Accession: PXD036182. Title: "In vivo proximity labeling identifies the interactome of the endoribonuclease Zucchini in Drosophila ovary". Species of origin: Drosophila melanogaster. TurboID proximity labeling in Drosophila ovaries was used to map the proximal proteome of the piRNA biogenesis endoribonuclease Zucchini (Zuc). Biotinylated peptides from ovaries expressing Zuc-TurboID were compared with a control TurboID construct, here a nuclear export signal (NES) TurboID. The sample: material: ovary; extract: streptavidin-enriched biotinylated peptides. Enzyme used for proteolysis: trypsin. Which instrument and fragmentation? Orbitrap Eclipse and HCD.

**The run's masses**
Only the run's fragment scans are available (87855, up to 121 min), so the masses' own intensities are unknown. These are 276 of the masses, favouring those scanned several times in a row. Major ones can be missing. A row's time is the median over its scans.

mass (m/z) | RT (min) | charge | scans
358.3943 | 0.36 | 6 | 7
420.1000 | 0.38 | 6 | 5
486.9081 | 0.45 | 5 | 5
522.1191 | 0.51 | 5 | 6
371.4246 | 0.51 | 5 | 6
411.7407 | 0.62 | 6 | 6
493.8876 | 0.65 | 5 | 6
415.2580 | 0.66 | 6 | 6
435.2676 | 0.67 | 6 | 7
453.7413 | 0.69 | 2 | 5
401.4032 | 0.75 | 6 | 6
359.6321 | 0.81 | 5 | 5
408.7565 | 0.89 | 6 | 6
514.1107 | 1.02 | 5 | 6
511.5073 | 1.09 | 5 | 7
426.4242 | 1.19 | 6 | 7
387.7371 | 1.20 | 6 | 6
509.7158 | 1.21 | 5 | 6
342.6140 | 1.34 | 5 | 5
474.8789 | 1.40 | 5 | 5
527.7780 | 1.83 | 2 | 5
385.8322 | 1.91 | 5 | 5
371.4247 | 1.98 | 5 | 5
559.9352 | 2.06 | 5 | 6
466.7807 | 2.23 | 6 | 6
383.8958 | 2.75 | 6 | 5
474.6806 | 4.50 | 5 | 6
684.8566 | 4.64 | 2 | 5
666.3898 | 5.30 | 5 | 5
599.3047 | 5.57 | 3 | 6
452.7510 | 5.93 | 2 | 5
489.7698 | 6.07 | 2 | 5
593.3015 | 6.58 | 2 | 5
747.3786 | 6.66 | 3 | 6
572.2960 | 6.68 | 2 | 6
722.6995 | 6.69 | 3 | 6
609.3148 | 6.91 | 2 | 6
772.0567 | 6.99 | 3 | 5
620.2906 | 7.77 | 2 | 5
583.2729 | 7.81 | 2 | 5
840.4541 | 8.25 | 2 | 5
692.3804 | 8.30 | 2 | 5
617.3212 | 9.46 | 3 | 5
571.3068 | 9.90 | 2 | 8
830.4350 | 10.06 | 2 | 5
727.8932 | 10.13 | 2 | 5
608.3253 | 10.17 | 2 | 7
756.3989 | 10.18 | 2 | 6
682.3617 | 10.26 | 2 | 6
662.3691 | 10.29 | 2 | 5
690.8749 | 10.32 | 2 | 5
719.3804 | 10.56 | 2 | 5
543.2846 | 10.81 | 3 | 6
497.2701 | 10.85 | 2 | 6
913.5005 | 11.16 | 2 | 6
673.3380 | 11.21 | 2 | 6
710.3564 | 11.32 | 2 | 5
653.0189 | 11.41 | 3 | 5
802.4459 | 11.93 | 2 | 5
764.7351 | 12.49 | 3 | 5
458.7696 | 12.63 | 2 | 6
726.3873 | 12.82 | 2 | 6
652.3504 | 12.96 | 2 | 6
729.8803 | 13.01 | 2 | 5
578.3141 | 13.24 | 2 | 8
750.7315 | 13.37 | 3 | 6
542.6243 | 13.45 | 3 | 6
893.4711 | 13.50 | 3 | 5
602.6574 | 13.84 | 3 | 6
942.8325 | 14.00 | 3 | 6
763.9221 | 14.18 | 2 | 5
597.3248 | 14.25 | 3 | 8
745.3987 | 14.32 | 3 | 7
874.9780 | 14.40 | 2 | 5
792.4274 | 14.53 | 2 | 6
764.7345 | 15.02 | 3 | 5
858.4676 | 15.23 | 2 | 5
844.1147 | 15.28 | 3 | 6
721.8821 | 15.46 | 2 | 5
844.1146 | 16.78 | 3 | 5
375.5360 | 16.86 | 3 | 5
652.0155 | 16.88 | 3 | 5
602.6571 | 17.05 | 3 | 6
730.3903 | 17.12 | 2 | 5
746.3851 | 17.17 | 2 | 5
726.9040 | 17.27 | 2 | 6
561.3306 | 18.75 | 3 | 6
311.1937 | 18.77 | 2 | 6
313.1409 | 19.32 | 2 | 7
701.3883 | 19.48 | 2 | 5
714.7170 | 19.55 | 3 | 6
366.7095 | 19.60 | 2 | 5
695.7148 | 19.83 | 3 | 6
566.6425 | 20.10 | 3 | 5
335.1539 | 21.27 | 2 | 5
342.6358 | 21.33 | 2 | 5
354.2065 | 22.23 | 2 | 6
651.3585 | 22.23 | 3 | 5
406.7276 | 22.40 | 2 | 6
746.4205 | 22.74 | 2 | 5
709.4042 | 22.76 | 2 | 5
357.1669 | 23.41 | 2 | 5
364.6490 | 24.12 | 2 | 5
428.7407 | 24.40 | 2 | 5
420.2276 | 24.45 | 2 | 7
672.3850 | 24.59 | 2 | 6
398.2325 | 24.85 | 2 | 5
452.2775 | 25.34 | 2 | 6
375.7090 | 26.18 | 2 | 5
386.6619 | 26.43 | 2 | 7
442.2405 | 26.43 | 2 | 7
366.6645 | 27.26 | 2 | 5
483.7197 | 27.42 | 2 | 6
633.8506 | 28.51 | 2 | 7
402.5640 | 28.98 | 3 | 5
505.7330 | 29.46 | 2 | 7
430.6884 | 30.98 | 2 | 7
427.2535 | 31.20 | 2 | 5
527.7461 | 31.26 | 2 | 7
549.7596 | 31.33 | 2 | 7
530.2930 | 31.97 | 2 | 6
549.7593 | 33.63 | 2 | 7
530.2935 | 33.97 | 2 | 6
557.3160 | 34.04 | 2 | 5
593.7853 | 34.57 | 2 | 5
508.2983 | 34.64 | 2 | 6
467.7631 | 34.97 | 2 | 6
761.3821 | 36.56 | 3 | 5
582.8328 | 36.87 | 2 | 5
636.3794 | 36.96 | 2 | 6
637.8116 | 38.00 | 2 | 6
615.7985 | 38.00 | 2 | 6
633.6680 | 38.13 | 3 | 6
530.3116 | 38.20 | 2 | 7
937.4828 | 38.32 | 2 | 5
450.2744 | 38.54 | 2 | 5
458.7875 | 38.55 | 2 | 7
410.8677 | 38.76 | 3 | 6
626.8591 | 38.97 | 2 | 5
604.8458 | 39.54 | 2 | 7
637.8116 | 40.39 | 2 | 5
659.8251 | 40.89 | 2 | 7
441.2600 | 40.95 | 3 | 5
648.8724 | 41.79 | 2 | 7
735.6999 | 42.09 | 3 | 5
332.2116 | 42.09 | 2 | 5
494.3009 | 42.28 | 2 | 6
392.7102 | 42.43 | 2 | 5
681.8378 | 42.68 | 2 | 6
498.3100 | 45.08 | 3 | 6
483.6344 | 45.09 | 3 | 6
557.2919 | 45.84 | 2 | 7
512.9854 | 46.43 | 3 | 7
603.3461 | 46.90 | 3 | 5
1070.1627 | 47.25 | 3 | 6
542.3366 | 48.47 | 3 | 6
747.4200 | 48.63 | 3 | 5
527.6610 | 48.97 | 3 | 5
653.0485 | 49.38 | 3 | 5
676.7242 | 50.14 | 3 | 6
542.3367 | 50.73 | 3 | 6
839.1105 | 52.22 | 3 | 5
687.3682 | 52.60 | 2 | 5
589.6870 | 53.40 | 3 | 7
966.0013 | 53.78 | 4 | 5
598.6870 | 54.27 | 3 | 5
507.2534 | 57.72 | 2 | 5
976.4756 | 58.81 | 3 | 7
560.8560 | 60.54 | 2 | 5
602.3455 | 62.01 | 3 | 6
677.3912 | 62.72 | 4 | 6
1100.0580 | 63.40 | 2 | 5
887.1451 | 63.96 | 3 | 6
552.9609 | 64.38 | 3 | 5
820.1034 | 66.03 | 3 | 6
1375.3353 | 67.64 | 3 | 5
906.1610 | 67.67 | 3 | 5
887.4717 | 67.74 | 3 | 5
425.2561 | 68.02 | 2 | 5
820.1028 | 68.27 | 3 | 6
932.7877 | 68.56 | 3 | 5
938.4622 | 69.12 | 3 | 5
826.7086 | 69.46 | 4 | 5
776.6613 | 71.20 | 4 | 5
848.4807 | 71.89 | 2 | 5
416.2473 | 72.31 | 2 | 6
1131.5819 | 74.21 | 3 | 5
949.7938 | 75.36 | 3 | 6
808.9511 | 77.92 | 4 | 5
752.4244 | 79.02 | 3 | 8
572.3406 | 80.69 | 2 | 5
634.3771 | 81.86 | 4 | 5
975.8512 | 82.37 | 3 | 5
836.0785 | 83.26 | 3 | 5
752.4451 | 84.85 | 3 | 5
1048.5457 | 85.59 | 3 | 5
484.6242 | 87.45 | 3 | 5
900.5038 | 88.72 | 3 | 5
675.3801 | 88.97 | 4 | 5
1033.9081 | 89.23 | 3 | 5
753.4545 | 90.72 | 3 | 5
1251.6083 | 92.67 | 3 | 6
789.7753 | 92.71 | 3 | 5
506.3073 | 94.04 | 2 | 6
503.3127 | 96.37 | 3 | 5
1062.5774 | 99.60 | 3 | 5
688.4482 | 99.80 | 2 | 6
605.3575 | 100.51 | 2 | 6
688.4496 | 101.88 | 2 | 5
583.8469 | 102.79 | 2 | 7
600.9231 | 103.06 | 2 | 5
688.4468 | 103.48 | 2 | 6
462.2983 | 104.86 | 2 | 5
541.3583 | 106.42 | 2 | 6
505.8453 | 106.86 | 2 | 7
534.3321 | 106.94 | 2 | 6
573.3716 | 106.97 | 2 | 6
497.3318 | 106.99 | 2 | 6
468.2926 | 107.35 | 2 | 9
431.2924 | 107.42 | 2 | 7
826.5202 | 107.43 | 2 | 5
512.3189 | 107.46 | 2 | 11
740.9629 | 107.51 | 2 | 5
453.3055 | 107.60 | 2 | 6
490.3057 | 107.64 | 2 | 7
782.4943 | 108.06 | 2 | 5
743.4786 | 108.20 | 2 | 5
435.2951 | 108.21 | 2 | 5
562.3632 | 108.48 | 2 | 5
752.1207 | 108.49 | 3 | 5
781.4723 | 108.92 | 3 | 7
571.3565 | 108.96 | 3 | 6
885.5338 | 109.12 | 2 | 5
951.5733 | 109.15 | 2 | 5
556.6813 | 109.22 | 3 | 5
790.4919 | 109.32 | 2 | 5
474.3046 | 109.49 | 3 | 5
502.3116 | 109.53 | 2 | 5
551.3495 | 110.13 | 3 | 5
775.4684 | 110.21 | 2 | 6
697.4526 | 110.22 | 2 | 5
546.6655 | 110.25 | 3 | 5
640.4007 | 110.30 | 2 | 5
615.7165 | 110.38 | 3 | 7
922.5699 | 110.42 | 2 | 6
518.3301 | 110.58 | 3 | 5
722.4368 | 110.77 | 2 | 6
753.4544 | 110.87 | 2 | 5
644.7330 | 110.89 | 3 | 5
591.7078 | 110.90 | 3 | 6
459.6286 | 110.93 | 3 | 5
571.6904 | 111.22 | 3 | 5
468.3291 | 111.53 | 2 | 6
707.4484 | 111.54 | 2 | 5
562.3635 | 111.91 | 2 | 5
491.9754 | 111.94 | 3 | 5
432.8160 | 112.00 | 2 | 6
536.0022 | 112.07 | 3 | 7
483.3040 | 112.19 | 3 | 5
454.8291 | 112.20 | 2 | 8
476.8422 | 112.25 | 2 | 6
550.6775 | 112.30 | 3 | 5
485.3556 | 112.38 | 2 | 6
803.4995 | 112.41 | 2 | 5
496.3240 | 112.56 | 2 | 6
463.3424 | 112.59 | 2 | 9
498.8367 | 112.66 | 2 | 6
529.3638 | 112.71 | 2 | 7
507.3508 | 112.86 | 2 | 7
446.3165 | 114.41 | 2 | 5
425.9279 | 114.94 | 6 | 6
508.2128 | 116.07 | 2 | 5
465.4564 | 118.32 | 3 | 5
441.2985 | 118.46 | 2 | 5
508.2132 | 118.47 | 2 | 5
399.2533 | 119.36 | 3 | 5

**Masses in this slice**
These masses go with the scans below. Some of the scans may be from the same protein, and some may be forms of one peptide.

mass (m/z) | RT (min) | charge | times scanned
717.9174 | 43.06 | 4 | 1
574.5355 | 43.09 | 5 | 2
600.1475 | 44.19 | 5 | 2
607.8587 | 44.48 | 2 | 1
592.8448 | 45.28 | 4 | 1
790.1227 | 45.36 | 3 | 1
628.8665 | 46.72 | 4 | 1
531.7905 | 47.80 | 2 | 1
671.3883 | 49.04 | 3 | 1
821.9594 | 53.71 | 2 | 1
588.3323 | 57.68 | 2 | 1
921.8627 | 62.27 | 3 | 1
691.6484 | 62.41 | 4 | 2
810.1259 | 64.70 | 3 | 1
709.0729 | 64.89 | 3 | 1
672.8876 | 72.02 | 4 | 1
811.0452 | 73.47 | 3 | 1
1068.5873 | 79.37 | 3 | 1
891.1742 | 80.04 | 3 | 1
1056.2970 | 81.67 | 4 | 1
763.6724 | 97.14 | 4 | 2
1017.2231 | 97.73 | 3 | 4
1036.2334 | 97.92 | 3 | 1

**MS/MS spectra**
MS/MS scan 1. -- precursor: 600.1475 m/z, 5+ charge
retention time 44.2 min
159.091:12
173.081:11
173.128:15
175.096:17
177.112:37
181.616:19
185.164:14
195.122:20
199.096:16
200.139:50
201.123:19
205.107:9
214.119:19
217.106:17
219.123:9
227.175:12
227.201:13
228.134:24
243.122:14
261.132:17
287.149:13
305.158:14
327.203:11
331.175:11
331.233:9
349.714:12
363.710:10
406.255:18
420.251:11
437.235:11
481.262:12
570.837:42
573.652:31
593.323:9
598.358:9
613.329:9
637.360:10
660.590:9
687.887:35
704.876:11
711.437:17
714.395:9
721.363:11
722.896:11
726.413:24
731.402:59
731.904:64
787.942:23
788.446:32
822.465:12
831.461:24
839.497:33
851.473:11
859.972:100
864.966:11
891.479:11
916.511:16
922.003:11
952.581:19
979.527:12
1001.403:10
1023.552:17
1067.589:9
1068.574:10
What each peak is: 331.233 y_3; 637.360 y_13(2+); 687.887 y_14(2+); 731.402 y_15(2+); 787.942 y_16(2+); 831.461 y_17(2+); 859.972 y_18(2+); 573.652 y_18(3+); 916.511 y_19(2+); 613.329 b_5; 726.413 b_6; 363.710 b_6(2+); 839.497 b_7; 420.251 b_7(2+); 952.581 b_8; 200.139 y_2-H2O; 201.123 y_2-NH3; 437.235 y_9-NH3(2+); 722.896 y_15-NH3(2+); 177.112 b_3-NH3(2+); 822.465 b_7-NH3; 214.119 int VN; 227.175 int IL; 228.134 int NI; 327.203 int LVN; 731.904 y_15(2+) 13C; 788.446 y_16(2+) 13C
Shortlist:
  LQKNEILLVNIGSLSTGGRISATKGDLAK (fairly high, 90%)

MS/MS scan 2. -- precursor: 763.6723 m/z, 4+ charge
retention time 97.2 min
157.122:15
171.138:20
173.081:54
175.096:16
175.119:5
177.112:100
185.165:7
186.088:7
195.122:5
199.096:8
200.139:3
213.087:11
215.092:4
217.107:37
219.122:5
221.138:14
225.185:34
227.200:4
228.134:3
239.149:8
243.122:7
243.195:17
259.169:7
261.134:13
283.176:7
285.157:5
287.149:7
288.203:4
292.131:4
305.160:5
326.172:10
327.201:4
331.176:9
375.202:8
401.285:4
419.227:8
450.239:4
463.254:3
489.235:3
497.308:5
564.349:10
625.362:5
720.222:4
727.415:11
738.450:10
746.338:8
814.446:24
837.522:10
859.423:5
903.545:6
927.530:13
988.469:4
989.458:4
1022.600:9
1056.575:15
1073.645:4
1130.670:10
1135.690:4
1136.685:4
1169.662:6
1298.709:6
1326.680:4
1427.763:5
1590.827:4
What each peak is: 175.119 y_1; 288.203 y_2; 401.285 y_3; 564.349 y_4; 727.415 y_5; 814.446 y_6; 927.530 y_7; 1056.575 y_8; 1169.662 y_9; 1298.709 y_10; 497.308 b_5; 738.450 b_8; 837.522 b_9; 1022.600 b_11; 1135.690 b_12; 185.165 a_2; 228.134 int GAV; 285.157 int VGQ; 326.172 int LPD; 489.235 int PDIY; 746.338 int PDIYQE; 1136.685 b_12 13C
Shortlist:
  LVGQVLGAVGQLPDIYQELEISYYLLR picked at isotope +2 (high, 98%)

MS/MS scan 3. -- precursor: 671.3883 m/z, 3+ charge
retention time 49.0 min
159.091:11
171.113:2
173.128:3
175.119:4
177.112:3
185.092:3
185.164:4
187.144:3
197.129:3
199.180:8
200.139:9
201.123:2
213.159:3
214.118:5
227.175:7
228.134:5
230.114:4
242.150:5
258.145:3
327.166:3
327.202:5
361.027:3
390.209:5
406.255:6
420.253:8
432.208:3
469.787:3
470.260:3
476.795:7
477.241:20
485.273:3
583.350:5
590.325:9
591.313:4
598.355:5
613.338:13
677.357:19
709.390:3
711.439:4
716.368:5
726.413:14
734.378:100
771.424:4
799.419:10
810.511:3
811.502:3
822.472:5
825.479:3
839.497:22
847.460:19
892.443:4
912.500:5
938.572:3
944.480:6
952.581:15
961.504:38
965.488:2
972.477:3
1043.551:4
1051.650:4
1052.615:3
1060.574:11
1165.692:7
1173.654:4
Compared with scan 1, this peptide measures about 984.56 Da lighter. The peaks in common include that scan's b_6, b_7, b_7(2+) and b_8.
What each peak is: 175.119 y_1; 390.209 y_4; 477.241 y_5; 590.325 y_6; 677.357 y_7; 734.378 y_8; 847.460 y_9; 961.504 y_10; 1060.574 y_11; 1173.654 y_12; 242.150 b_2; 726.413 b_6; 839.497 b_7; 420.253 b_7(2+); 952.581 b_8; 476.795 b_8(2+); 1051.650 b_9; 1165.692 b_10; 583.350 b_10(2+); 716.368 y_8-H2O; 944.480 y_10-NH3; 1043.551 y_11-NH3; 177.112 b_3-NH3(2+); 709.390 b_6-NH3; 822.472 b_7-NH3; 811.502 a_7; 171.113 int IG; 173.128 int SL-CO; 185.164 int LV-CO; 199.180 int IL-CO; 200.139 int NI-CO; 201.123 int SL; 213.159 int LV; 214.118 int VN; 227.175 int IL; 228.134 int NI; 258.145 int IGS; 327.202 int LVN; 470.260 int NEIL; 485.273 int KNEI
Shortlist:
  LQKNEILLVNIGSLSTGGR (high, 99%)

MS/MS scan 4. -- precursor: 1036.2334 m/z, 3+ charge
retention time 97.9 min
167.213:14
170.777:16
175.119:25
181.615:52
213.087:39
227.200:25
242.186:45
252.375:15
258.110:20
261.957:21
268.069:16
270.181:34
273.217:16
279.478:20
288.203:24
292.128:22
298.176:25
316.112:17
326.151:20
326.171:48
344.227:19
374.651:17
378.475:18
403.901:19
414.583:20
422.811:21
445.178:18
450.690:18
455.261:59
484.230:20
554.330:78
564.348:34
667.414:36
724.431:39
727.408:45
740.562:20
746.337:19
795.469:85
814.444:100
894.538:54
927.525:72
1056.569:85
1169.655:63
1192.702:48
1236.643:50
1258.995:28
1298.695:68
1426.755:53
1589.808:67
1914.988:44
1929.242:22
What each peak is: 175.119 y_1; 288.203 y_2; 564.348 y_4; 727.408 y_5; 814.444 y_6; 927.525 y_7; 1056.569 y_8; 1169.655 y_9; 1298.695 y_10; 1426.755 y_11; 1589.808 y_12; 1914.988 y_15; 270.181 b_2; 455.261 b_4; 554.330 b_5; 667.414 b_6; 724.431 b_7; 795.469 b_8; 894.538 b_9; 1192.702 b_12; 242.186 a_2; 213.087 int PD; 258.110 int QE; 292.128 int YQ; 326.171 int LPD; 746.337 int PDIYQE
Shortlist:
  (cam)-LVGQVLGAVGQLPDIYQELEISYYLLR (medium, 75%)
  none of these (very low, 25%)

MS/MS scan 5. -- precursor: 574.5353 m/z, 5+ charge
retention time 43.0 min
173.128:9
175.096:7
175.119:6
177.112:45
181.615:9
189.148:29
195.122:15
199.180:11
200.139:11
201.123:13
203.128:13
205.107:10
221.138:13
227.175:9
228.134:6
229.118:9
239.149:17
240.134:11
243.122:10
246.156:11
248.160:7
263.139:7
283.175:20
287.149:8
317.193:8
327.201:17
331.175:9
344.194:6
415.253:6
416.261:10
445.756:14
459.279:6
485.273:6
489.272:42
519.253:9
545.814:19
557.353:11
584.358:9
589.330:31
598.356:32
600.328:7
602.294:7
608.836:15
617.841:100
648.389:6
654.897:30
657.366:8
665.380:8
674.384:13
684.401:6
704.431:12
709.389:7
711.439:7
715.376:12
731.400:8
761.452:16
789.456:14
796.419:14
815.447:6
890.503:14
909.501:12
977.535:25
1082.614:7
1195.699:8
What each peak is: 248.160 y_2; 789.456 y_8; 890.503 y_9; 445.756 y_9(2+); 977.535 y_10; 489.272 y_10(2+); 545.814 y_11(2+); 589.330 y_12(2+); 617.841 y_13(2+); 674.384 y_14(2+); 731.400 y_15(2+); 229.118 b_2; 598.356 b_5; 485.273 b_8(2+); 1082.614 b_9; 1195.699 b_10; 654.897 b_11(2+); 704.431 b_12(2+); 761.452 b_13(2+); 608.836 y_13-H2O(2+); 665.380 y_14-H2O(2+); 201.123 a_2; 199.180 int IL-CO; 200.139 int NI-CO; 227.175 int IL; 228.134 int NI; 327.201 int LVN
Shortlist:
  VEKLQKNEILLVNIGSLSTGGRISATK (high, 99%)

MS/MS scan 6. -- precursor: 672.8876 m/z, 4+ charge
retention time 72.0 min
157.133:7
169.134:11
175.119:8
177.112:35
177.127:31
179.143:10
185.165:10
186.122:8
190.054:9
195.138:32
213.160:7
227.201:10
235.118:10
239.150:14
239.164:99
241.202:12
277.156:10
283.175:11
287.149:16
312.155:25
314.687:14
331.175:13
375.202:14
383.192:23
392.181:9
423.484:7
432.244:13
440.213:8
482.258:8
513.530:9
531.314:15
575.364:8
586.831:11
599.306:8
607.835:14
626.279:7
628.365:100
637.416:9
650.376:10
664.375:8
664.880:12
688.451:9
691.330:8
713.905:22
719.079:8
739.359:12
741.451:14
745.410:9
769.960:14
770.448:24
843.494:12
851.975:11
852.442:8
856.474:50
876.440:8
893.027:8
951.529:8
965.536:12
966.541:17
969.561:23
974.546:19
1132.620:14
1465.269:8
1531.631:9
What each peak is: 432.244 y_4; 531.314 y_5; 628.365 y_6; 314.687 y_6(2+); 741.451 y_7; 856.474 y_8; 969.561 y_9; 1132.620 y_10; 974.546 b_17(2+); 440.213 b_4-NH3; 626.279 b_6-NH3; 739.359 b_7-NH3; 852.442 b_8-NH3; 607.835 b_11-NH3(2+); 664.375 b_12-NH3(2+); 713.905 b_13-NH3(2+); 769.960 b_14-H2O(2+); 770.448 b_14-NH3(2+); 851.975 b_15-NH3(2+); 965.536 b_17-H2O(2+); 312.155 int PVD; 383.192 int PVDA; 392.181 int YLD; 482.258 int PVDAV; 664.880 b_12-NH3(2+) 13C
Shortlist:
  QNTIGELLKPHLVIYLDLPVDAVK (fairly high, 90%)

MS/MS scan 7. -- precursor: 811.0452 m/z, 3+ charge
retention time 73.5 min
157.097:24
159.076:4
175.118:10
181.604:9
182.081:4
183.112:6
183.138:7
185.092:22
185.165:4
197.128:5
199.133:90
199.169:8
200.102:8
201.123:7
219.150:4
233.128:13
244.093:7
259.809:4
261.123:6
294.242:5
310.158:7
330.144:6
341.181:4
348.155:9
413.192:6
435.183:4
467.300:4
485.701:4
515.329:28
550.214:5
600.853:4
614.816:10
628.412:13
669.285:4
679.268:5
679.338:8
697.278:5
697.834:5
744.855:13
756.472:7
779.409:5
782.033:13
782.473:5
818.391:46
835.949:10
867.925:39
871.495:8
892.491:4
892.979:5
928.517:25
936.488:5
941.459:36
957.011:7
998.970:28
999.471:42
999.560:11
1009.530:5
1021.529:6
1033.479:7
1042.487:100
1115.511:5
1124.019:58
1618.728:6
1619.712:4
What each peak is: 175.118 y_1; 614.816 y_10(2+); 679.338 y_11(2+); 744.855 y_12(2+); 818.391 y_13(2+); 867.925 y_14(2+); 941.459 y_15(2+); 998.970 y_16(2+); 1042.487 y_17(2+); 1124.019 y_18(2+); 782.033 y_19(3+); 185.092 b_2; 348.155 b_3; 435.183 b_4; 550.214 b_5; 697.278 b_6; 1033.479 y_17-H2O(2+); 1115.511 y_18-NH3(2+); 330.144 b_3-H2O; 679.268 b_6-H2O; 157.097 a_2; 669.285 a_6; 183.112 int LS-H2O; 201.123 int LS; 233.128 int PY-CO; 261.123 int PY; 999.471 y_16(2+) 13C
Shortlist:
  SPYSDFVFMEAMFRQGYLSR (high, 99%)
Likely interfering peptide: VLKSTVTGVEMFHQILEEAQAGDQLGALVR (4+), giving 515.329 y_5; 628.412 y_6; 756.472 y_7; 871.495 y_8; 928.517 y_9; 999.560 y_10

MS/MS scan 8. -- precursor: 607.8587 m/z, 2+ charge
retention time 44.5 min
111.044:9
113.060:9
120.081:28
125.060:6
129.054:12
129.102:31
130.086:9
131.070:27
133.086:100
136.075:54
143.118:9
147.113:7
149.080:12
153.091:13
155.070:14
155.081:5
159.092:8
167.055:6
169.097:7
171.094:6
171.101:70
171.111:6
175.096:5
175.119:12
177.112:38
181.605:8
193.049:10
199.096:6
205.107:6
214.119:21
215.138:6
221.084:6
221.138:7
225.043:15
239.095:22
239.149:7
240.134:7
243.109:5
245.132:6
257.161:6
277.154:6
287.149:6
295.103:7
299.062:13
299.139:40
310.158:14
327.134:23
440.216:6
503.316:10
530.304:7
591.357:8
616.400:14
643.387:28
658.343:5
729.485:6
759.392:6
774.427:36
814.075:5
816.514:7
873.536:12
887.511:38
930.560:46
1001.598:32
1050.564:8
What each peak is: 147.113 y_1; 503.316 y_5; 616.400 y_6; 729.485 y_7; 816.514 y_8; 873.536 y_9; 930.560 y_10; 1001.598 y_11; 214.119 b_3; 129.102 y_1-H2O; 130.086 y_1-NH3
Shortlist:
  GGVAGGSILSGVLK (high, 99%)

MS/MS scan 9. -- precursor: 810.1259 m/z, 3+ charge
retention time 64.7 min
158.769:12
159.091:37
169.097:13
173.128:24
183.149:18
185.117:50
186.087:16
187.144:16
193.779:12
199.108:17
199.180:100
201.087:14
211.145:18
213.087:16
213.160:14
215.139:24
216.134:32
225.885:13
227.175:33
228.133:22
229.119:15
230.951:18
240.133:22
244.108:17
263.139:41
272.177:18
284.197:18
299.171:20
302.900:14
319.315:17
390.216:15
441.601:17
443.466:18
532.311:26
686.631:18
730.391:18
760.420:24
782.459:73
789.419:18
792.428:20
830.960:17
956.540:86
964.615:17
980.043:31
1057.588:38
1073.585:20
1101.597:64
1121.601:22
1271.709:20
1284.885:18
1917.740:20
What each peak is: 532.311 y_5; 760.420 y_7; 956.540 y_9; 1057.588 y_10; 1271.709 y_12; 830.960 y_16(2+); 980.043 y_19(2+); 1101.597 y_21(2+); 227.175 b_2; 284.197 b_3; 199.180 a_2; 299.171 int GQI; 390.216 int FGGK; 159.091 imm. W
Shortlist:
  LIGWGQIFGGKTITPVLDSQVAK (fairly high, 90%)

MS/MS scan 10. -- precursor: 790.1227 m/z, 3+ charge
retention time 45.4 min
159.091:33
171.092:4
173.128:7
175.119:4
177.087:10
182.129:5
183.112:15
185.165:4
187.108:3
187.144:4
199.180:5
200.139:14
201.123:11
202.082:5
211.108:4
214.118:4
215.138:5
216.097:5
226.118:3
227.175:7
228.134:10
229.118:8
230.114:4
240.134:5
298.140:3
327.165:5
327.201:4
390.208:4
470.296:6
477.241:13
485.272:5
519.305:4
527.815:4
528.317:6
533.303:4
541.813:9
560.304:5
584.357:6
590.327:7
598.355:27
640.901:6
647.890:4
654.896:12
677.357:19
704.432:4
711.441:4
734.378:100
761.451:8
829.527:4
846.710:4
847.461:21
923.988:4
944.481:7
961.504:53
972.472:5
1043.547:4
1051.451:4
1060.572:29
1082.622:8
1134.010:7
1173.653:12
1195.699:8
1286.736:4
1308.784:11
Compared with scan 3, this peptide measures about 356.20 Da heavier. Shared peaks include scan 3's y_5, y_6, y_7, y_8, y_9, y_10, y_11 and y_12. Shifted by that mass, divided by the ion's charge: scan 3's b_2 to 598.355 (b_5 here), b_6 to 1082.622 (b_9 here), b_7 to 1195.699 (b_10 here), b_8 to 1308.784 (b_11 here), b_8(2+) to 654.896 (b_11(2+) here).
What each peak is: 175.119 y_1; 390.208 y_4; 477.241 y_5; 590.327 y_6; 677.357 y_7; 734.378 y_8; 847.461 y_9; 961.504 y_10; 1060.572 y_11; 1173.653 y_12; 1286.736 y_13; 229.118 b_2; 470.296 b_4; 598.355 b_5; 485.272 b_8(2+); 1082.622 b_9; 541.813 b_9(2+); 1195.699 b_10; 1308.784 b_11; 654.896 b_11(2+); 704.432 b_12(2+); 761.451 b_13(2+); 944.481 y_10-NH3; 1043.547 y_11-NH3; 211.108 b_2-H2O; 533.303 b_9-NH3(2+); 201.123 a_2; 199.180 int IL-CO; 200.139 int NI-CO; 214.118 int VN; 216.097 int TGG; 227.175 int IL; 228.134 int NI; 327.201 int LVN
Shortlist:
  VEKLQKNEILLVNIGSLSTGGR (high, 99%)

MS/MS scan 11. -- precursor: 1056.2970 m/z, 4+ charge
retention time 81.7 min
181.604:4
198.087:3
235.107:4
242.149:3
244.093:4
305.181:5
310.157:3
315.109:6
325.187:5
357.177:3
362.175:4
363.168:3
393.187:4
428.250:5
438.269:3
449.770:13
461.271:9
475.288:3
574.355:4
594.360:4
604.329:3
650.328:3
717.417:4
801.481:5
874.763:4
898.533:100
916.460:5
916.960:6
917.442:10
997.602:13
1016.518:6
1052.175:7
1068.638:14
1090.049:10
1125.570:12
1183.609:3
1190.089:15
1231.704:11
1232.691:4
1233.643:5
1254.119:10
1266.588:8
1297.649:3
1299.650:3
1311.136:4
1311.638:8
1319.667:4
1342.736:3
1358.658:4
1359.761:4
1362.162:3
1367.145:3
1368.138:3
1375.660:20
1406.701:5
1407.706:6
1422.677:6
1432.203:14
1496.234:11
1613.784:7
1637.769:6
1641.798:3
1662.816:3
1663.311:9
What each peak is: 305.181 y_3; 461.271 y_5; 574.355 y_6; 801.481 y_9; 898.533 y_10; 449.770 y_10(2+); 997.602 y_11; 1068.638 y_12; 1231.704 y_13; 1359.761 y_14; 916.460 b_16(2+); 1016.518 b_18(2+); 1090.049 b_19(2+); 1125.570 b_20(2+); 1190.089 b_21(2+); 1254.119 b_22(2+); 1311.136 b_23(2+); 1375.660 b_24(2+); 917.442 b_24(3+); 1432.203 b_25(2+); 1496.234 b_26(2+); 1052.175 b_27(3+); 1662.816 b_29(2+); 1342.736 y_14-NH3; 1367.145 b_24-NH3(2+); 235.107 int FS; 242.149 int LQ; 244.093 int NE; 325.187 int AVPG; 357.177 int NEL; 363.168 int QYA; 438.269 int PGGLI; 916.960 b_16(2+) 13C; 1311.638 b_23(2+) 13C; 1663.311 b_29(2+) 13C
Shortlist:
  DSDGNITC(cam)RPIFSRIVSLFAEQNELQYAVPGGLIGVGTK (fairly high, 90%)

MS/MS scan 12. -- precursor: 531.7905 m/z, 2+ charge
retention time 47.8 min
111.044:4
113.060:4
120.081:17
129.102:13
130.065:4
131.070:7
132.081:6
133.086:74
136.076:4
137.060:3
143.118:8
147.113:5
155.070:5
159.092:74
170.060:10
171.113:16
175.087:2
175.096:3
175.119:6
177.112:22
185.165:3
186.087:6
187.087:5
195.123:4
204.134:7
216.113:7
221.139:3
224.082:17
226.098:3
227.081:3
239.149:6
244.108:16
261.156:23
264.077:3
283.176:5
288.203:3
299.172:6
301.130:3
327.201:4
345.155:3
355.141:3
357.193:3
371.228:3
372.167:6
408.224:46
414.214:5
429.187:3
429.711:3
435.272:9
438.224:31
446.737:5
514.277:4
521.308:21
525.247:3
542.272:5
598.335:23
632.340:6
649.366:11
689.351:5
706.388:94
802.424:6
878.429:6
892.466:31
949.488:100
What each peak is: 147.113 y_1; 204.134 y_2; 261.156 y_3; 408.224 y_4; 521.308 y_5; 649.366 y_6; 706.388 y_7; 892.466 y_8; 446.737 y_8(2+); 949.488 y_9; 171.113 b_2; 357.193 b_3; 414.214 b_4; 542.272 b_5; 802.424 b_7; 129.102 y_1-H2O; 632.340 y_6-NH3; 438.224 y_8-NH3(2+); 525.247 b_5-NH3; 143.118 a_2; 514.277 a_5; 186.087 int GQ; 216.113 int GW-CO; 244.108 int GW; 299.172 int GQI; 301.130 int GWG; 372.167 int WGQ; 429.187 int GWGQ; 120.081 imm. F; 159.092 imm. W
Shortlist:
  IGWGQIFGGK (high, 99%)

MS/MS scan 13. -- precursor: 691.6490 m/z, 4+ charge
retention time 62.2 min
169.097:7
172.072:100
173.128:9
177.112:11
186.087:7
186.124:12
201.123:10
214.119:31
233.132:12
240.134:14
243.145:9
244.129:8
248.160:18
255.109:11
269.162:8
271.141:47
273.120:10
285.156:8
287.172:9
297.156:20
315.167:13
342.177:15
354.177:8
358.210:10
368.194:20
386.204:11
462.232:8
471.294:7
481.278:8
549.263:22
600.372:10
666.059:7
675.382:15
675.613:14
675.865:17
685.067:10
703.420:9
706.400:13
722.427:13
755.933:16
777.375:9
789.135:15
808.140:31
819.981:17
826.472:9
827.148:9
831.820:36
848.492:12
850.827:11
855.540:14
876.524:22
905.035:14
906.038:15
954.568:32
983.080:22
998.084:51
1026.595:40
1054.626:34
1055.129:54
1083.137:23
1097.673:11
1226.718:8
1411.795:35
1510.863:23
What each peak is: 248.160 y_2; 600.372 y_6; 855.540 y_8; 1097.673 y_10; 1226.718 y_11; 1411.795 y_13; 706.400 y_13(2+); 1510.863 y_14; 755.933 y_14(2+); 819.981 y_15(2+); 876.524 y_16(2+); 954.568 y_18(2+); 998.084 y_19(2+); 1054.626 y_20(2+); 703.420 y_20(3+); 789.135 y_23(3+); 808.140 y_24(3+); 831.820 y_25(3+); 172.072 b_2; 271.141 b_3; 342.177 b_4; 243.145 a_3; 173.128 int SI-CO; 186.087 int GQ; 201.123 int SI; 244.129 int SGV; 273.120 int AGGS; 285.156 int VGQ; 315.167 int GGSI; 1055.129 y_20(2+) 13C
Shortlist:
  (cam)-GGVAGGSILSGVLKVGQEIEVRPGVVTK (medium, 70%)
  GGVAGGSILSGVLK(cam)VGQEIEVRPGVVTK (very low, 5%)
  none of these (very low, 25%)

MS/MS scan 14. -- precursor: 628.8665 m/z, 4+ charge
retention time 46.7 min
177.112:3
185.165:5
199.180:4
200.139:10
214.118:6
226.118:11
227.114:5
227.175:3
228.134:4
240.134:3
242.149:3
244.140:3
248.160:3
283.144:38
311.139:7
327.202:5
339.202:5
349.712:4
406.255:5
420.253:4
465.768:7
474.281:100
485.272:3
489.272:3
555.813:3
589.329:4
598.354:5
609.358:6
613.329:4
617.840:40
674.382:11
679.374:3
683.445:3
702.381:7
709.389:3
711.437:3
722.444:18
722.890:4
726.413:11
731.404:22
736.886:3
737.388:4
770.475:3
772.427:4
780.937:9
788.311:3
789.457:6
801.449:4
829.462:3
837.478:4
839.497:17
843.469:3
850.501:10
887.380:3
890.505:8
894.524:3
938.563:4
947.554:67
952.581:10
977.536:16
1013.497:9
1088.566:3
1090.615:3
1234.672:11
Against scan 5, the neutral mass is about 356.20 Da lighter. Shared peaks include scan 5's y_8, y_9, y_10, y_10(2+), y_12(2+), y_13(2+), y_14(2+) and y_15(2+). Shifted by that mass: scan 5's b_5 to 242.149 (b_2 here), b_9 to 726.413 (b_6 here), b_10 to 839.497 (b_7 here).
What each peak is: 248.160 y_2; 789.457 y_8; 890.505 y_9; 977.536 y_10; 489.272 y_10(2+); 1090.615 y_11; 589.329 y_12(2+); 1234.672 y_13; 617.840 y_13(2+); 674.382 y_14(2+); 731.404 y_15(2+); 780.937 y_16(2+); 837.478 y_17(2+); 242.149 b_2; 613.329 b_5; 726.413 b_6; 839.497 b_7; 420.253 b_7(2+); 952.581 b_8; 772.427 y_8-NH3; 722.890 y_15-NH3(2+); 177.112 b_3-NH3(2+); 709.389 b_6-NH3; 327.202 int LVN; 485.272 int KNEI
Shortlist:
  LQKNEILLVNIGSLSTGGRISATK (high, 99%)
Likely interfering peptide: FYPQLSYLVK (2+), giving 311.139 b_2; 609.358 y_5; 722.444 y_6; 850.501 y_7; 947.554 y_8

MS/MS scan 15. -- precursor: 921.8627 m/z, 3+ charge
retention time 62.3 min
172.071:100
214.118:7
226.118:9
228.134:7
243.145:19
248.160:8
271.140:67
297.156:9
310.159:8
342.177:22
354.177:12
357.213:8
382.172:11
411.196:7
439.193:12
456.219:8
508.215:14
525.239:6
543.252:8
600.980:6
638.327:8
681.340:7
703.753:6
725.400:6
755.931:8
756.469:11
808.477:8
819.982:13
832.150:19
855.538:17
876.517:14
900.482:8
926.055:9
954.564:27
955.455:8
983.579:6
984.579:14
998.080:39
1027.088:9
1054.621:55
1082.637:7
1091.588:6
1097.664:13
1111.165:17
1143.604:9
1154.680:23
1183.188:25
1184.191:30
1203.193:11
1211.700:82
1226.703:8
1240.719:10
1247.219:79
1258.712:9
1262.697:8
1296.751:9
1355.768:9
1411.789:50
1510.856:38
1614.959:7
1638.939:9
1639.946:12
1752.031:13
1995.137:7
What each peak is: 248.160 y_2; 756.469 y_7; 855.538 y_8; 984.579 y_9; 1097.664 y_10; 1226.703 y_11; 1411.789 y_13; 1510.856 y_14; 755.931 y_14(2+); 1638.939 y_15; 819.982 y_15(2+); 1752.031 y_16; 876.517 y_16(2+); 926.055 y_17(2+); 954.564 y_18(2+); 1995.137 y_19; 998.080 y_19(2+); 1054.621 y_20(2+); 1111.165 y_21(2+); 1154.680 y_22(2+); 1183.188 y_23(2+); 1211.700 y_24(2+); 1247.219 y_25(2+); 1296.751 y_26(2+); 172.071 b_2; 271.140 b_3; 342.177 b_4; 456.219 b_6; 543.252 b_7; 1258.712 b_26(2+); 1203.193 y_24-NH3(2+); 525.239 b_7-H2O; 638.327 b_8-H2O; 243.145 a_3; 228.134 int GVA; 357.213 int LSGV; 1639.946 y_15 13C
Shortlist:
  (cam)-GGVAGGSILSGVLKVGQEIEVRPGVVTK (medium, 70%)
  none of these (very low, 30%)

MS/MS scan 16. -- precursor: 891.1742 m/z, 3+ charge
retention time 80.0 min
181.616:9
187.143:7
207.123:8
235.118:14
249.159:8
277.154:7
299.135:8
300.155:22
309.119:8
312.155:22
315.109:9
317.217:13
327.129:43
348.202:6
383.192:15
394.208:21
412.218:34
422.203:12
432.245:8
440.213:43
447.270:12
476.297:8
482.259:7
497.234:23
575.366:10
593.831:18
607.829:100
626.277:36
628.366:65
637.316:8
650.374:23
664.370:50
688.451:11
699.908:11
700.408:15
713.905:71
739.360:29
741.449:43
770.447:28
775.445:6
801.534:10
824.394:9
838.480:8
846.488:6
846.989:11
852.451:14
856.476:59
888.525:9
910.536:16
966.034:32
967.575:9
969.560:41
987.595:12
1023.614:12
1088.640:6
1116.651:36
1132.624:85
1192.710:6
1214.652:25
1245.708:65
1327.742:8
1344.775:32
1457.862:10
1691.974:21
Relative to scan 6, this peptide measures about 17.02 Da lighter. Recurring here: scan 6's y_4, y_6, y_7, y_8, y_9 and y_10. Moved by the same mass, divided by the ion's charge: scan 6's b_17(2+) to 966.034.
What each peak is: 317.217 y_3; 432.245 y_4; 628.366 y_6; 741.449 y_7; 856.476 y_8; 969.560 y_9; 1132.624 y_10; 1245.708 y_11; 1344.775 y_12; 1457.862 y_13; 1691.974 y_15; 846.488 y_15(2+); 910.536 y_16(2+); 1023.614 y_18(2+); 1116.651 y_20(2+); 327.129 b_3; 440.213 b_4; 497.234 b_5; 626.277 b_6; 739.360 b_7; 852.451 b_8; 1214.652 b_11; 607.829 b_11(2+); 1327.742 b_12; 664.370 b_12(2+); 713.905 b_13(2+); 770.447 b_14(2+); 966.034 b_17(2+); 309.119 b_3-H2O; 422.203 b_4-H2O; 482.259 b_9-NH3(2+); 299.135 a_3; 412.218 a_4; 207.123 int PH-CO; 235.118 int PH; 249.159 int IY-CO; 277.154 int IY; 300.155 int IGE; 312.155 int PVD; 348.202 int PHL; 383.192 int PVDA; 447.270 int PHLV; 476.297 int LKPH; 846.989 y_15(2+) 13C
Shortlist:
  (pyro)-QNTIGELLKPHLVIYLDLPVDAVK (high, 99%)

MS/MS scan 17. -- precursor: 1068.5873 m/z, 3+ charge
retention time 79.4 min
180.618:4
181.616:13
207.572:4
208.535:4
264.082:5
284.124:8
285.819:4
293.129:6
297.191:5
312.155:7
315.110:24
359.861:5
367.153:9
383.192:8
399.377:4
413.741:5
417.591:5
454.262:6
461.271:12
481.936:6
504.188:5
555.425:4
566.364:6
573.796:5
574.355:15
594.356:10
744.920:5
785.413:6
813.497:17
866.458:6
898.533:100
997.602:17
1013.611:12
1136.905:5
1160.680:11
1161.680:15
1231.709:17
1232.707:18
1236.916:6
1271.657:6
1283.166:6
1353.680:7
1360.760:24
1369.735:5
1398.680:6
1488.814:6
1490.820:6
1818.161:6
Against scan 11, the neutral mass is about 1018.42 Da lighter. Shared peaks include scan 11's y_5, y_6, y_10 and y_11. Moved by the same mass, divided by the ion's charge: that scan's b_22(2+) to 744.920 (b_13(2+) here), b_24(2+) to 866.458 (b_15(2+) here).
What each peak is: 461.271 y_5; 574.355 y_6; 898.533 y_10; 997.602 y_11; 813.497 b_7; 1013.611 b_9; 1160.680 b_10; 1231.709 b_11; 1360.760 b_12; 1488.814 b_13; 744.920 b_13(2+); 866.458 b_15(2+); 1161.680 b_10 13C; 1232.707 b_11 13C
Shortlist:
  PIFSRIVSLFAEQNELQYAVPGGLIGVGTK (fairly high, 90%)

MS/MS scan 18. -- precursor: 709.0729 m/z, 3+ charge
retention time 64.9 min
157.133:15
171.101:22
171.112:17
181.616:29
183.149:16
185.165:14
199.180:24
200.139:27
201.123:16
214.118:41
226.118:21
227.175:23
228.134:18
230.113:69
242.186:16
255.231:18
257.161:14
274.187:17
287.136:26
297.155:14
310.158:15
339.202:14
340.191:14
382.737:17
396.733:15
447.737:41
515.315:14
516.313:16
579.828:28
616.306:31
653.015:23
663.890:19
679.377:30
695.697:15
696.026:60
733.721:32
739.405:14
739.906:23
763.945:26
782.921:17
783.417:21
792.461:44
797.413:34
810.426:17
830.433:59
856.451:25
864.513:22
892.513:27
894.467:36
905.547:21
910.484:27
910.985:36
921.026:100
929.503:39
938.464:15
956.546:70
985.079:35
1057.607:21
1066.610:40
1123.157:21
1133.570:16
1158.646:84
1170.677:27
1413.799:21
Compared with scan 8, the neutral mass is about 910.49 Da heavier. Shared peaks include that scan's b_3. Shifted by that mass: scan 8's y_1 to 1057.607 (y_9 here), y_5 to 1413.799 (y_13 here).
What each peak is: 274.187 y_2; 516.313 y_4; 830.433 y_7; 929.503 y_8; 1057.607 y_9; 1170.677 y_10; 663.890 y_12(2+); 1413.799 y_13; 763.945 y_14(2+); 892.513 y_17(2+); 921.026 y_18(2+); 956.546 y_19(2+); 214.118 b_3; 856.451 b_11; 257.161 y_2-NH3; 228.134 int GVA
Shortlist:
  GGVAGGSILSGVLKVGQEIEVR (high, 99%)

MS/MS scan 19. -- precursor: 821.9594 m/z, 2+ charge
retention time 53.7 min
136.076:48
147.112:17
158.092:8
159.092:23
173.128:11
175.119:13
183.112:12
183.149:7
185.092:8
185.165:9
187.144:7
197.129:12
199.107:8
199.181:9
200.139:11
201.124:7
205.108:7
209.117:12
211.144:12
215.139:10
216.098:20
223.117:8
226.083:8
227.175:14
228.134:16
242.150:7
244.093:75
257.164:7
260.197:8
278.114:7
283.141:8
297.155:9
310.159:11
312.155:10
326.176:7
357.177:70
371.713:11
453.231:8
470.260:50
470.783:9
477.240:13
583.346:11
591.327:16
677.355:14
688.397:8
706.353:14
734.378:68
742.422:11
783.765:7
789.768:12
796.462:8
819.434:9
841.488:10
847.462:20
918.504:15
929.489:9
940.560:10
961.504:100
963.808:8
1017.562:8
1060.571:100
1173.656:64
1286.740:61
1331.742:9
Compared with scan 3, the neutral mass is about 369.24 Da lighter. Recurring here: that scan's y_1, y_5, y_7, y_8, y_9, y_10, y_11 and y_12. Shifted by that mass: scan 3's b_6 to 357.177 (b_3 here), b_7 to 470.260 (b_4 here), b_8 to 583.346 (b_5 here), b_10 to 796.462 (b_7 here).
What each peak is: 175.119 y_1; 477.240 y_5; 677.355 y_7; 734.378 y_8; 847.462 y_9; 961.504 y_10; 1060.571 y_11; 1173.656 y_12; 1286.740 y_13; 244.093 b_2; 357.177 b_3; 470.260 b_4; 583.346 b_5; 796.462 b_7; 158.092 y_1-NH3; 226.083 b_2-H2O; 453.231 b_4-NH3; 216.098 a_2; 173.128 int SL-CO; 183.112 int SL-H2O; 199.181 int IL-CO; 200.139 int NI-CO; 201.124 int SL; 227.175 int IL; 228.134 int NI
Shortlist:
  NEILLVNIGSLSTGGR (high, 99%)

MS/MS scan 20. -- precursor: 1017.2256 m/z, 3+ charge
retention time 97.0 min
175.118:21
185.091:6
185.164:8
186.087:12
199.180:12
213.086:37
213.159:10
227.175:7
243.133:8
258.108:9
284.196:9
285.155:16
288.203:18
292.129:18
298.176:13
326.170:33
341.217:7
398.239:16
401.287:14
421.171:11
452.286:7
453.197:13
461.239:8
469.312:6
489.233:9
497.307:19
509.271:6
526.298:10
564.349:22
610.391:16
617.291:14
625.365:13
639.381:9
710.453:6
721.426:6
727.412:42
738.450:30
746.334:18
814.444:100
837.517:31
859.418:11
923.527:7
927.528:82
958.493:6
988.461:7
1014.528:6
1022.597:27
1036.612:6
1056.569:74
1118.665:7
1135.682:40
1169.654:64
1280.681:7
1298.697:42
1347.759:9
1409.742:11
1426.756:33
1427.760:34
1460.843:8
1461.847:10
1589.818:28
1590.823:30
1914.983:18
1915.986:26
What each peak is: 175.118 y_1; 288.203 y_2; 401.287 y_3; 564.349 y_4; 727.412 y_5; 814.444 y_6; 927.528 y_7; 1056.569 y_8; 1169.654 y_9; 1298.697 y_10; 1426.756 y_11; 1589.818 y_12; 1914.983 y_15; 1014.528 y_16(2+); 213.159 b_2; 398.239 b_4; 497.307 b_5; 610.391 b_6; 738.450 b_8; 837.517 b_9; 1022.597 b_11; 1135.682 b_12; 1347.759 b_14; 1460.843 b_15; 1280.681 y_10-H2O; 721.426 b_8-NH3; 1118.665 b_12-NH3; 185.164 a_2; 469.312 a_5; 710.453 a_8; 185.091 int PD-CO; 186.087 int GQ; 199.180 int LL-CO; 213.086 int PD; 227.175 int LL; 243.133 int EL; 258.108 int QE; 285.155 int VGQ; 292.129 int YQ; 326.170 int LPD; 341.217 int QVL; 421.171 int YQE; 489.233 int PDIY; 617.291 int PDIYQ; 746.334 int PDIYQE; 1427.760 y_11 13C; 1461.847 b_15 13C; 1590.823 y_12 13C; 1915.986 y_15 13C
Shortlist:
  LVGQVLGAVGQLPDIYQELEISYYLLR (high, 99%)

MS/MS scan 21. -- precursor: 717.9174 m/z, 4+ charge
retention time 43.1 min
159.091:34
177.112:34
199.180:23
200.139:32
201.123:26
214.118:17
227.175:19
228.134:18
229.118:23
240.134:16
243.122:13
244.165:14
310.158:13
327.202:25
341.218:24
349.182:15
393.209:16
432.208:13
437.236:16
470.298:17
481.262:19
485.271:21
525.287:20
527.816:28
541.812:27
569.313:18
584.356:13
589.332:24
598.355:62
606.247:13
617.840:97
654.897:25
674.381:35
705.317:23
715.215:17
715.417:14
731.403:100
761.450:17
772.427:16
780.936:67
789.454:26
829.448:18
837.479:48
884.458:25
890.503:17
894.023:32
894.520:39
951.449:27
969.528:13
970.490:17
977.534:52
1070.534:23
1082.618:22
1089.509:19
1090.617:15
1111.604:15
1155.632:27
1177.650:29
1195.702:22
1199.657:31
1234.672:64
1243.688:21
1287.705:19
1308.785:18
The same neutral mass as scan 5, in a different charge state and at about the same time. The peaks in common include scan 5's b_13(2+), y_8, y_9, y_10, y_12(2+), y_13(2+), y_14(2+) and y_15(2+).
What each peak is: 789.454 y_8; 890.503 y_9; 977.534 y_10; 1090.617 y_11; 1177.650 y_12; 589.332 y_12(2+); 1234.672 y_13; 617.840 y_13(2+); 674.381 y_14(2+); 731.403 y_15(2+); 780.936 y_16(2+); 837.479 y_17(2+); 894.023 y_18(2+); 229.118 b_2; 470.298 b_4; 598.355 b_5; 969.528 b_8; 485.271 b_8(2+); 1082.618 b_9; 541.812 b_9(2+); 1195.702 b_10; 1308.785 b_11; 654.897 b_11(2+); 761.450 b_13(2+); 772.427 y_8-NH3; 201.123 a_2; 199.180 int IL-CO; 200.139 int NI-CO; 214.118 int VN; 227.175 int IL; 228.134 int NI; 327.202 int LVN; 894.520 y_18(2+) 13C
Shortlist:
  VEKLQKNEILLVNIGSLSTGGRISATK (high, 99%)

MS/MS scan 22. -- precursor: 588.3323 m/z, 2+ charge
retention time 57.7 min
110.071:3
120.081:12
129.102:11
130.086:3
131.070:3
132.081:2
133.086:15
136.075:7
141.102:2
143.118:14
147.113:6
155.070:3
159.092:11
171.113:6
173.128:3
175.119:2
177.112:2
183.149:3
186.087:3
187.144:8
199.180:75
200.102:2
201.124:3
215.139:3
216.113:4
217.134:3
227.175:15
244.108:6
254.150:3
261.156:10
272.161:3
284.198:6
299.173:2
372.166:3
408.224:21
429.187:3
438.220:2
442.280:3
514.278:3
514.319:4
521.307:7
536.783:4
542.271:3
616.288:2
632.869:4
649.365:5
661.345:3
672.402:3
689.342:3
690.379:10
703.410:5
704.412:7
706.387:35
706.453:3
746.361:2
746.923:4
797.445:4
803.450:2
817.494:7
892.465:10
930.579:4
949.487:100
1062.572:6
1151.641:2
Compared with scan 12, the neutral mass is about 113.08 Da heavier. The peaks in common include that scan's y_1, y_3, y_4, y_5, y_6, y_7, y_8 and y_9. Shifted by that mass: that scan's b_2 to 284.198 (b_3 here).
What each peak is: 147.113 y_1; 261.156 y_3; 408.224 y_4; 521.307 y_5; 649.365 y_6; 706.387 y_7; 892.465 y_8; 949.487 y_9; 1062.572 y_10; 227.175 b_2; 284.198 b_3; 129.102 y_1-H2O; 130.086 y_1-NH3; 438.220 y_8-NH3(2+); 199.180 a_2; 143.118 int IG-CO; 171.113 int IG; 186.087 int GQ; 216.113 int GW-CO; 244.108 int GW; 299.173 int GQI; 372.166 int WGQ; 429.187 int GWGQ; 120.081 imm. F; 159.092 imm. W
Shortlist:
  LIGWGQIFGGK (high, 99%)

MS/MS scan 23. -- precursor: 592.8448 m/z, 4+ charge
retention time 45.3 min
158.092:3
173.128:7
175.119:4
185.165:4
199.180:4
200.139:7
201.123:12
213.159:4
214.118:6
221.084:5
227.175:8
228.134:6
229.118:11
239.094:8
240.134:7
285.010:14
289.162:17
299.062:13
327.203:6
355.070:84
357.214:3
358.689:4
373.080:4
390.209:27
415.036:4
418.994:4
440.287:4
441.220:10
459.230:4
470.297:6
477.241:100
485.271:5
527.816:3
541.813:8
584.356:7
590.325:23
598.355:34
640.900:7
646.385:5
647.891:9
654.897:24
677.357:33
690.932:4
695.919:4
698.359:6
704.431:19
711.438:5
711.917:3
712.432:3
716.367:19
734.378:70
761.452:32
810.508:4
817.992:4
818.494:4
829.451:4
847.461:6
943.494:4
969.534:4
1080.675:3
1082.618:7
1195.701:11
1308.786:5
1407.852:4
Same neutral mass as scan 10, in a different charge state and at about the same time. The peaks in common include scan 10's b_13(2+), y_1, y_4, y_5, y_6, y_7, y_8 and y_9.
What each peak is: 175.119 y_1; 289.162 y_3; 390.209 y_4; 477.241 y_5; 590.325 y_6; 677.357 y_7; 734.378 y_8; 847.461 y_9; 229.118 b_2; 357.214 b_3; 470.297 b_4; 598.355 b_5; 969.534 b_8; 485.271 b_8(2+); 1082.618 b_9; 541.813 b_9(2+); 1195.701 b_10; 1308.786 b_11; 654.897 b_11(2+); 1407.852 b_12; 704.431 b_12(2+); 761.452 b_13(2+); 817.992 b_14(2+); 158.092 y_1-NH3; 459.230 y_5-H2O; 716.367 y_8-H2O; 358.689 y_8-H2O(2+); 829.451 y_9-H2O; 943.494 y_10-H2O; 646.385 b_11-NH3(2+); 695.919 b_12-NH3(2+); 201.123 a_2; 185.165 int LV-CO; 199.180 int IL-CO; 200.139 int NI-CO; 213.159 int LV; 214.118 int VN; 227.175 int IL; 228.134 int NI; 327.203 int LVN; 440.287 int LLVN; 818.494 b_14(2+) 13C
Shortlist:
  VEKLQKNEILLVNIGSLSTGGR (high, 99%)

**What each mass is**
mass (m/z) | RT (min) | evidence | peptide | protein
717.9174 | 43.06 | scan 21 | VEKLQKNEILLVNIGSLSTGGRISATK | eIF2gamma
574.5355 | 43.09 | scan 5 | VEKLQKNEILLVNIGSLSTGGRISATK | eIF2gamma
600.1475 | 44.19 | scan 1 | LQKNEILLVNIGSLSTGGRISATKGDLAK | eIF2gamma
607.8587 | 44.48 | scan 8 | GGVAGGSILSGVLK | eIF2gamma
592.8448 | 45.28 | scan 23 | VEKLQKNEILLVNIGSLSTGGR | eIF2gamma
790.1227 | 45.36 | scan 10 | VEKLQKNEILLVNIGSLSTGGR | eIF2gamma
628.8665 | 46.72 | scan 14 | LQKNEILLVNIGSLSTGGRISATK | eIF2gamma
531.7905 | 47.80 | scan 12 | IGWGQIFGGK | eIF2gamma
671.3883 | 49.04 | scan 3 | LQKNEILLVNIGSLSTGGR | eIF2gamma
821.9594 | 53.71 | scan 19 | NEILLVNIGSLSTGGR | eIF2gamma
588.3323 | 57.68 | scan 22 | LIGWGQIFGGK | eIF2gamma
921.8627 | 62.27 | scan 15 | (cam)-GGVAGGSILSGVLKVGQEIEVRPGVVTK (uncertain) | eIF2gamma, if the peptide is right
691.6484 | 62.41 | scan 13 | (cam)-GGVAGGSILSGVLKVGQEIEVRPGVVTK (uncertain) | eIF2gamma, if the peptide is right
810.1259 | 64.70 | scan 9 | LIGWGQIFGGKTITPVLDSQVAK | eIF2gamma
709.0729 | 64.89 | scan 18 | GGVAGGSILSGVLKVGQEIEVR | eIF2gamma
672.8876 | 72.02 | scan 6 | QNTIGELLKPHLVIYLDLPVDAVK | ND-42
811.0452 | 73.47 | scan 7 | SPYSDFVFMEAMFRQGYLSR | ND-42
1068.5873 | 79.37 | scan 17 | PIFSRIVSLFAEQNELQYAVPGGLIGVGTK | eIF2gamma
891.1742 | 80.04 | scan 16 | (pyro)-QNTIGELLKPHLVIYLDLPVDAVK | ND-42
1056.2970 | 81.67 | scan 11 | DSDGNITC(cam)RPIFSRIVSLFAEQNELQYAVPGGLIGVGTK | eIF2gamma
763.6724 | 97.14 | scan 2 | LVGQVLGAVGQLPDIYQELEISYYLLR picked at isotope +2 | eIF2gamma
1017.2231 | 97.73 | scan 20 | LVGQVLGAVGQLPDIYQELEISYYLLR | eIF2gamma
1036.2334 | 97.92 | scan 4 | (cam)-LVGQVLGAVGQLPDIYQELEISYYLLR (uncertain) | eIF2gamma, if the peptide is right

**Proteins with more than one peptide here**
- Scans 1, 2, 3, 5, 8, 9, 10, 11, 12, 14, 17, 18, 19, 20, 21, 22 and 23: 14 peptides of Eukaryotic translation initiation factor 2 subunit 3 (eIF2gamma, Q24208). These scans cover residues 275-296, 303-341, 352-378, 394-425 and 452-474 of its 475 residues. Scans 4, 13 and 15 may belong here too.
- Scans 6, 7 and 16: 2 peptides of NADH dehydrogenase [ubiquinone] 1 alpha subcomplex subunit 10, mitochondrial (ND-42, P91929). These scans cover residues 190-209 and 220-243 of its 407 residues.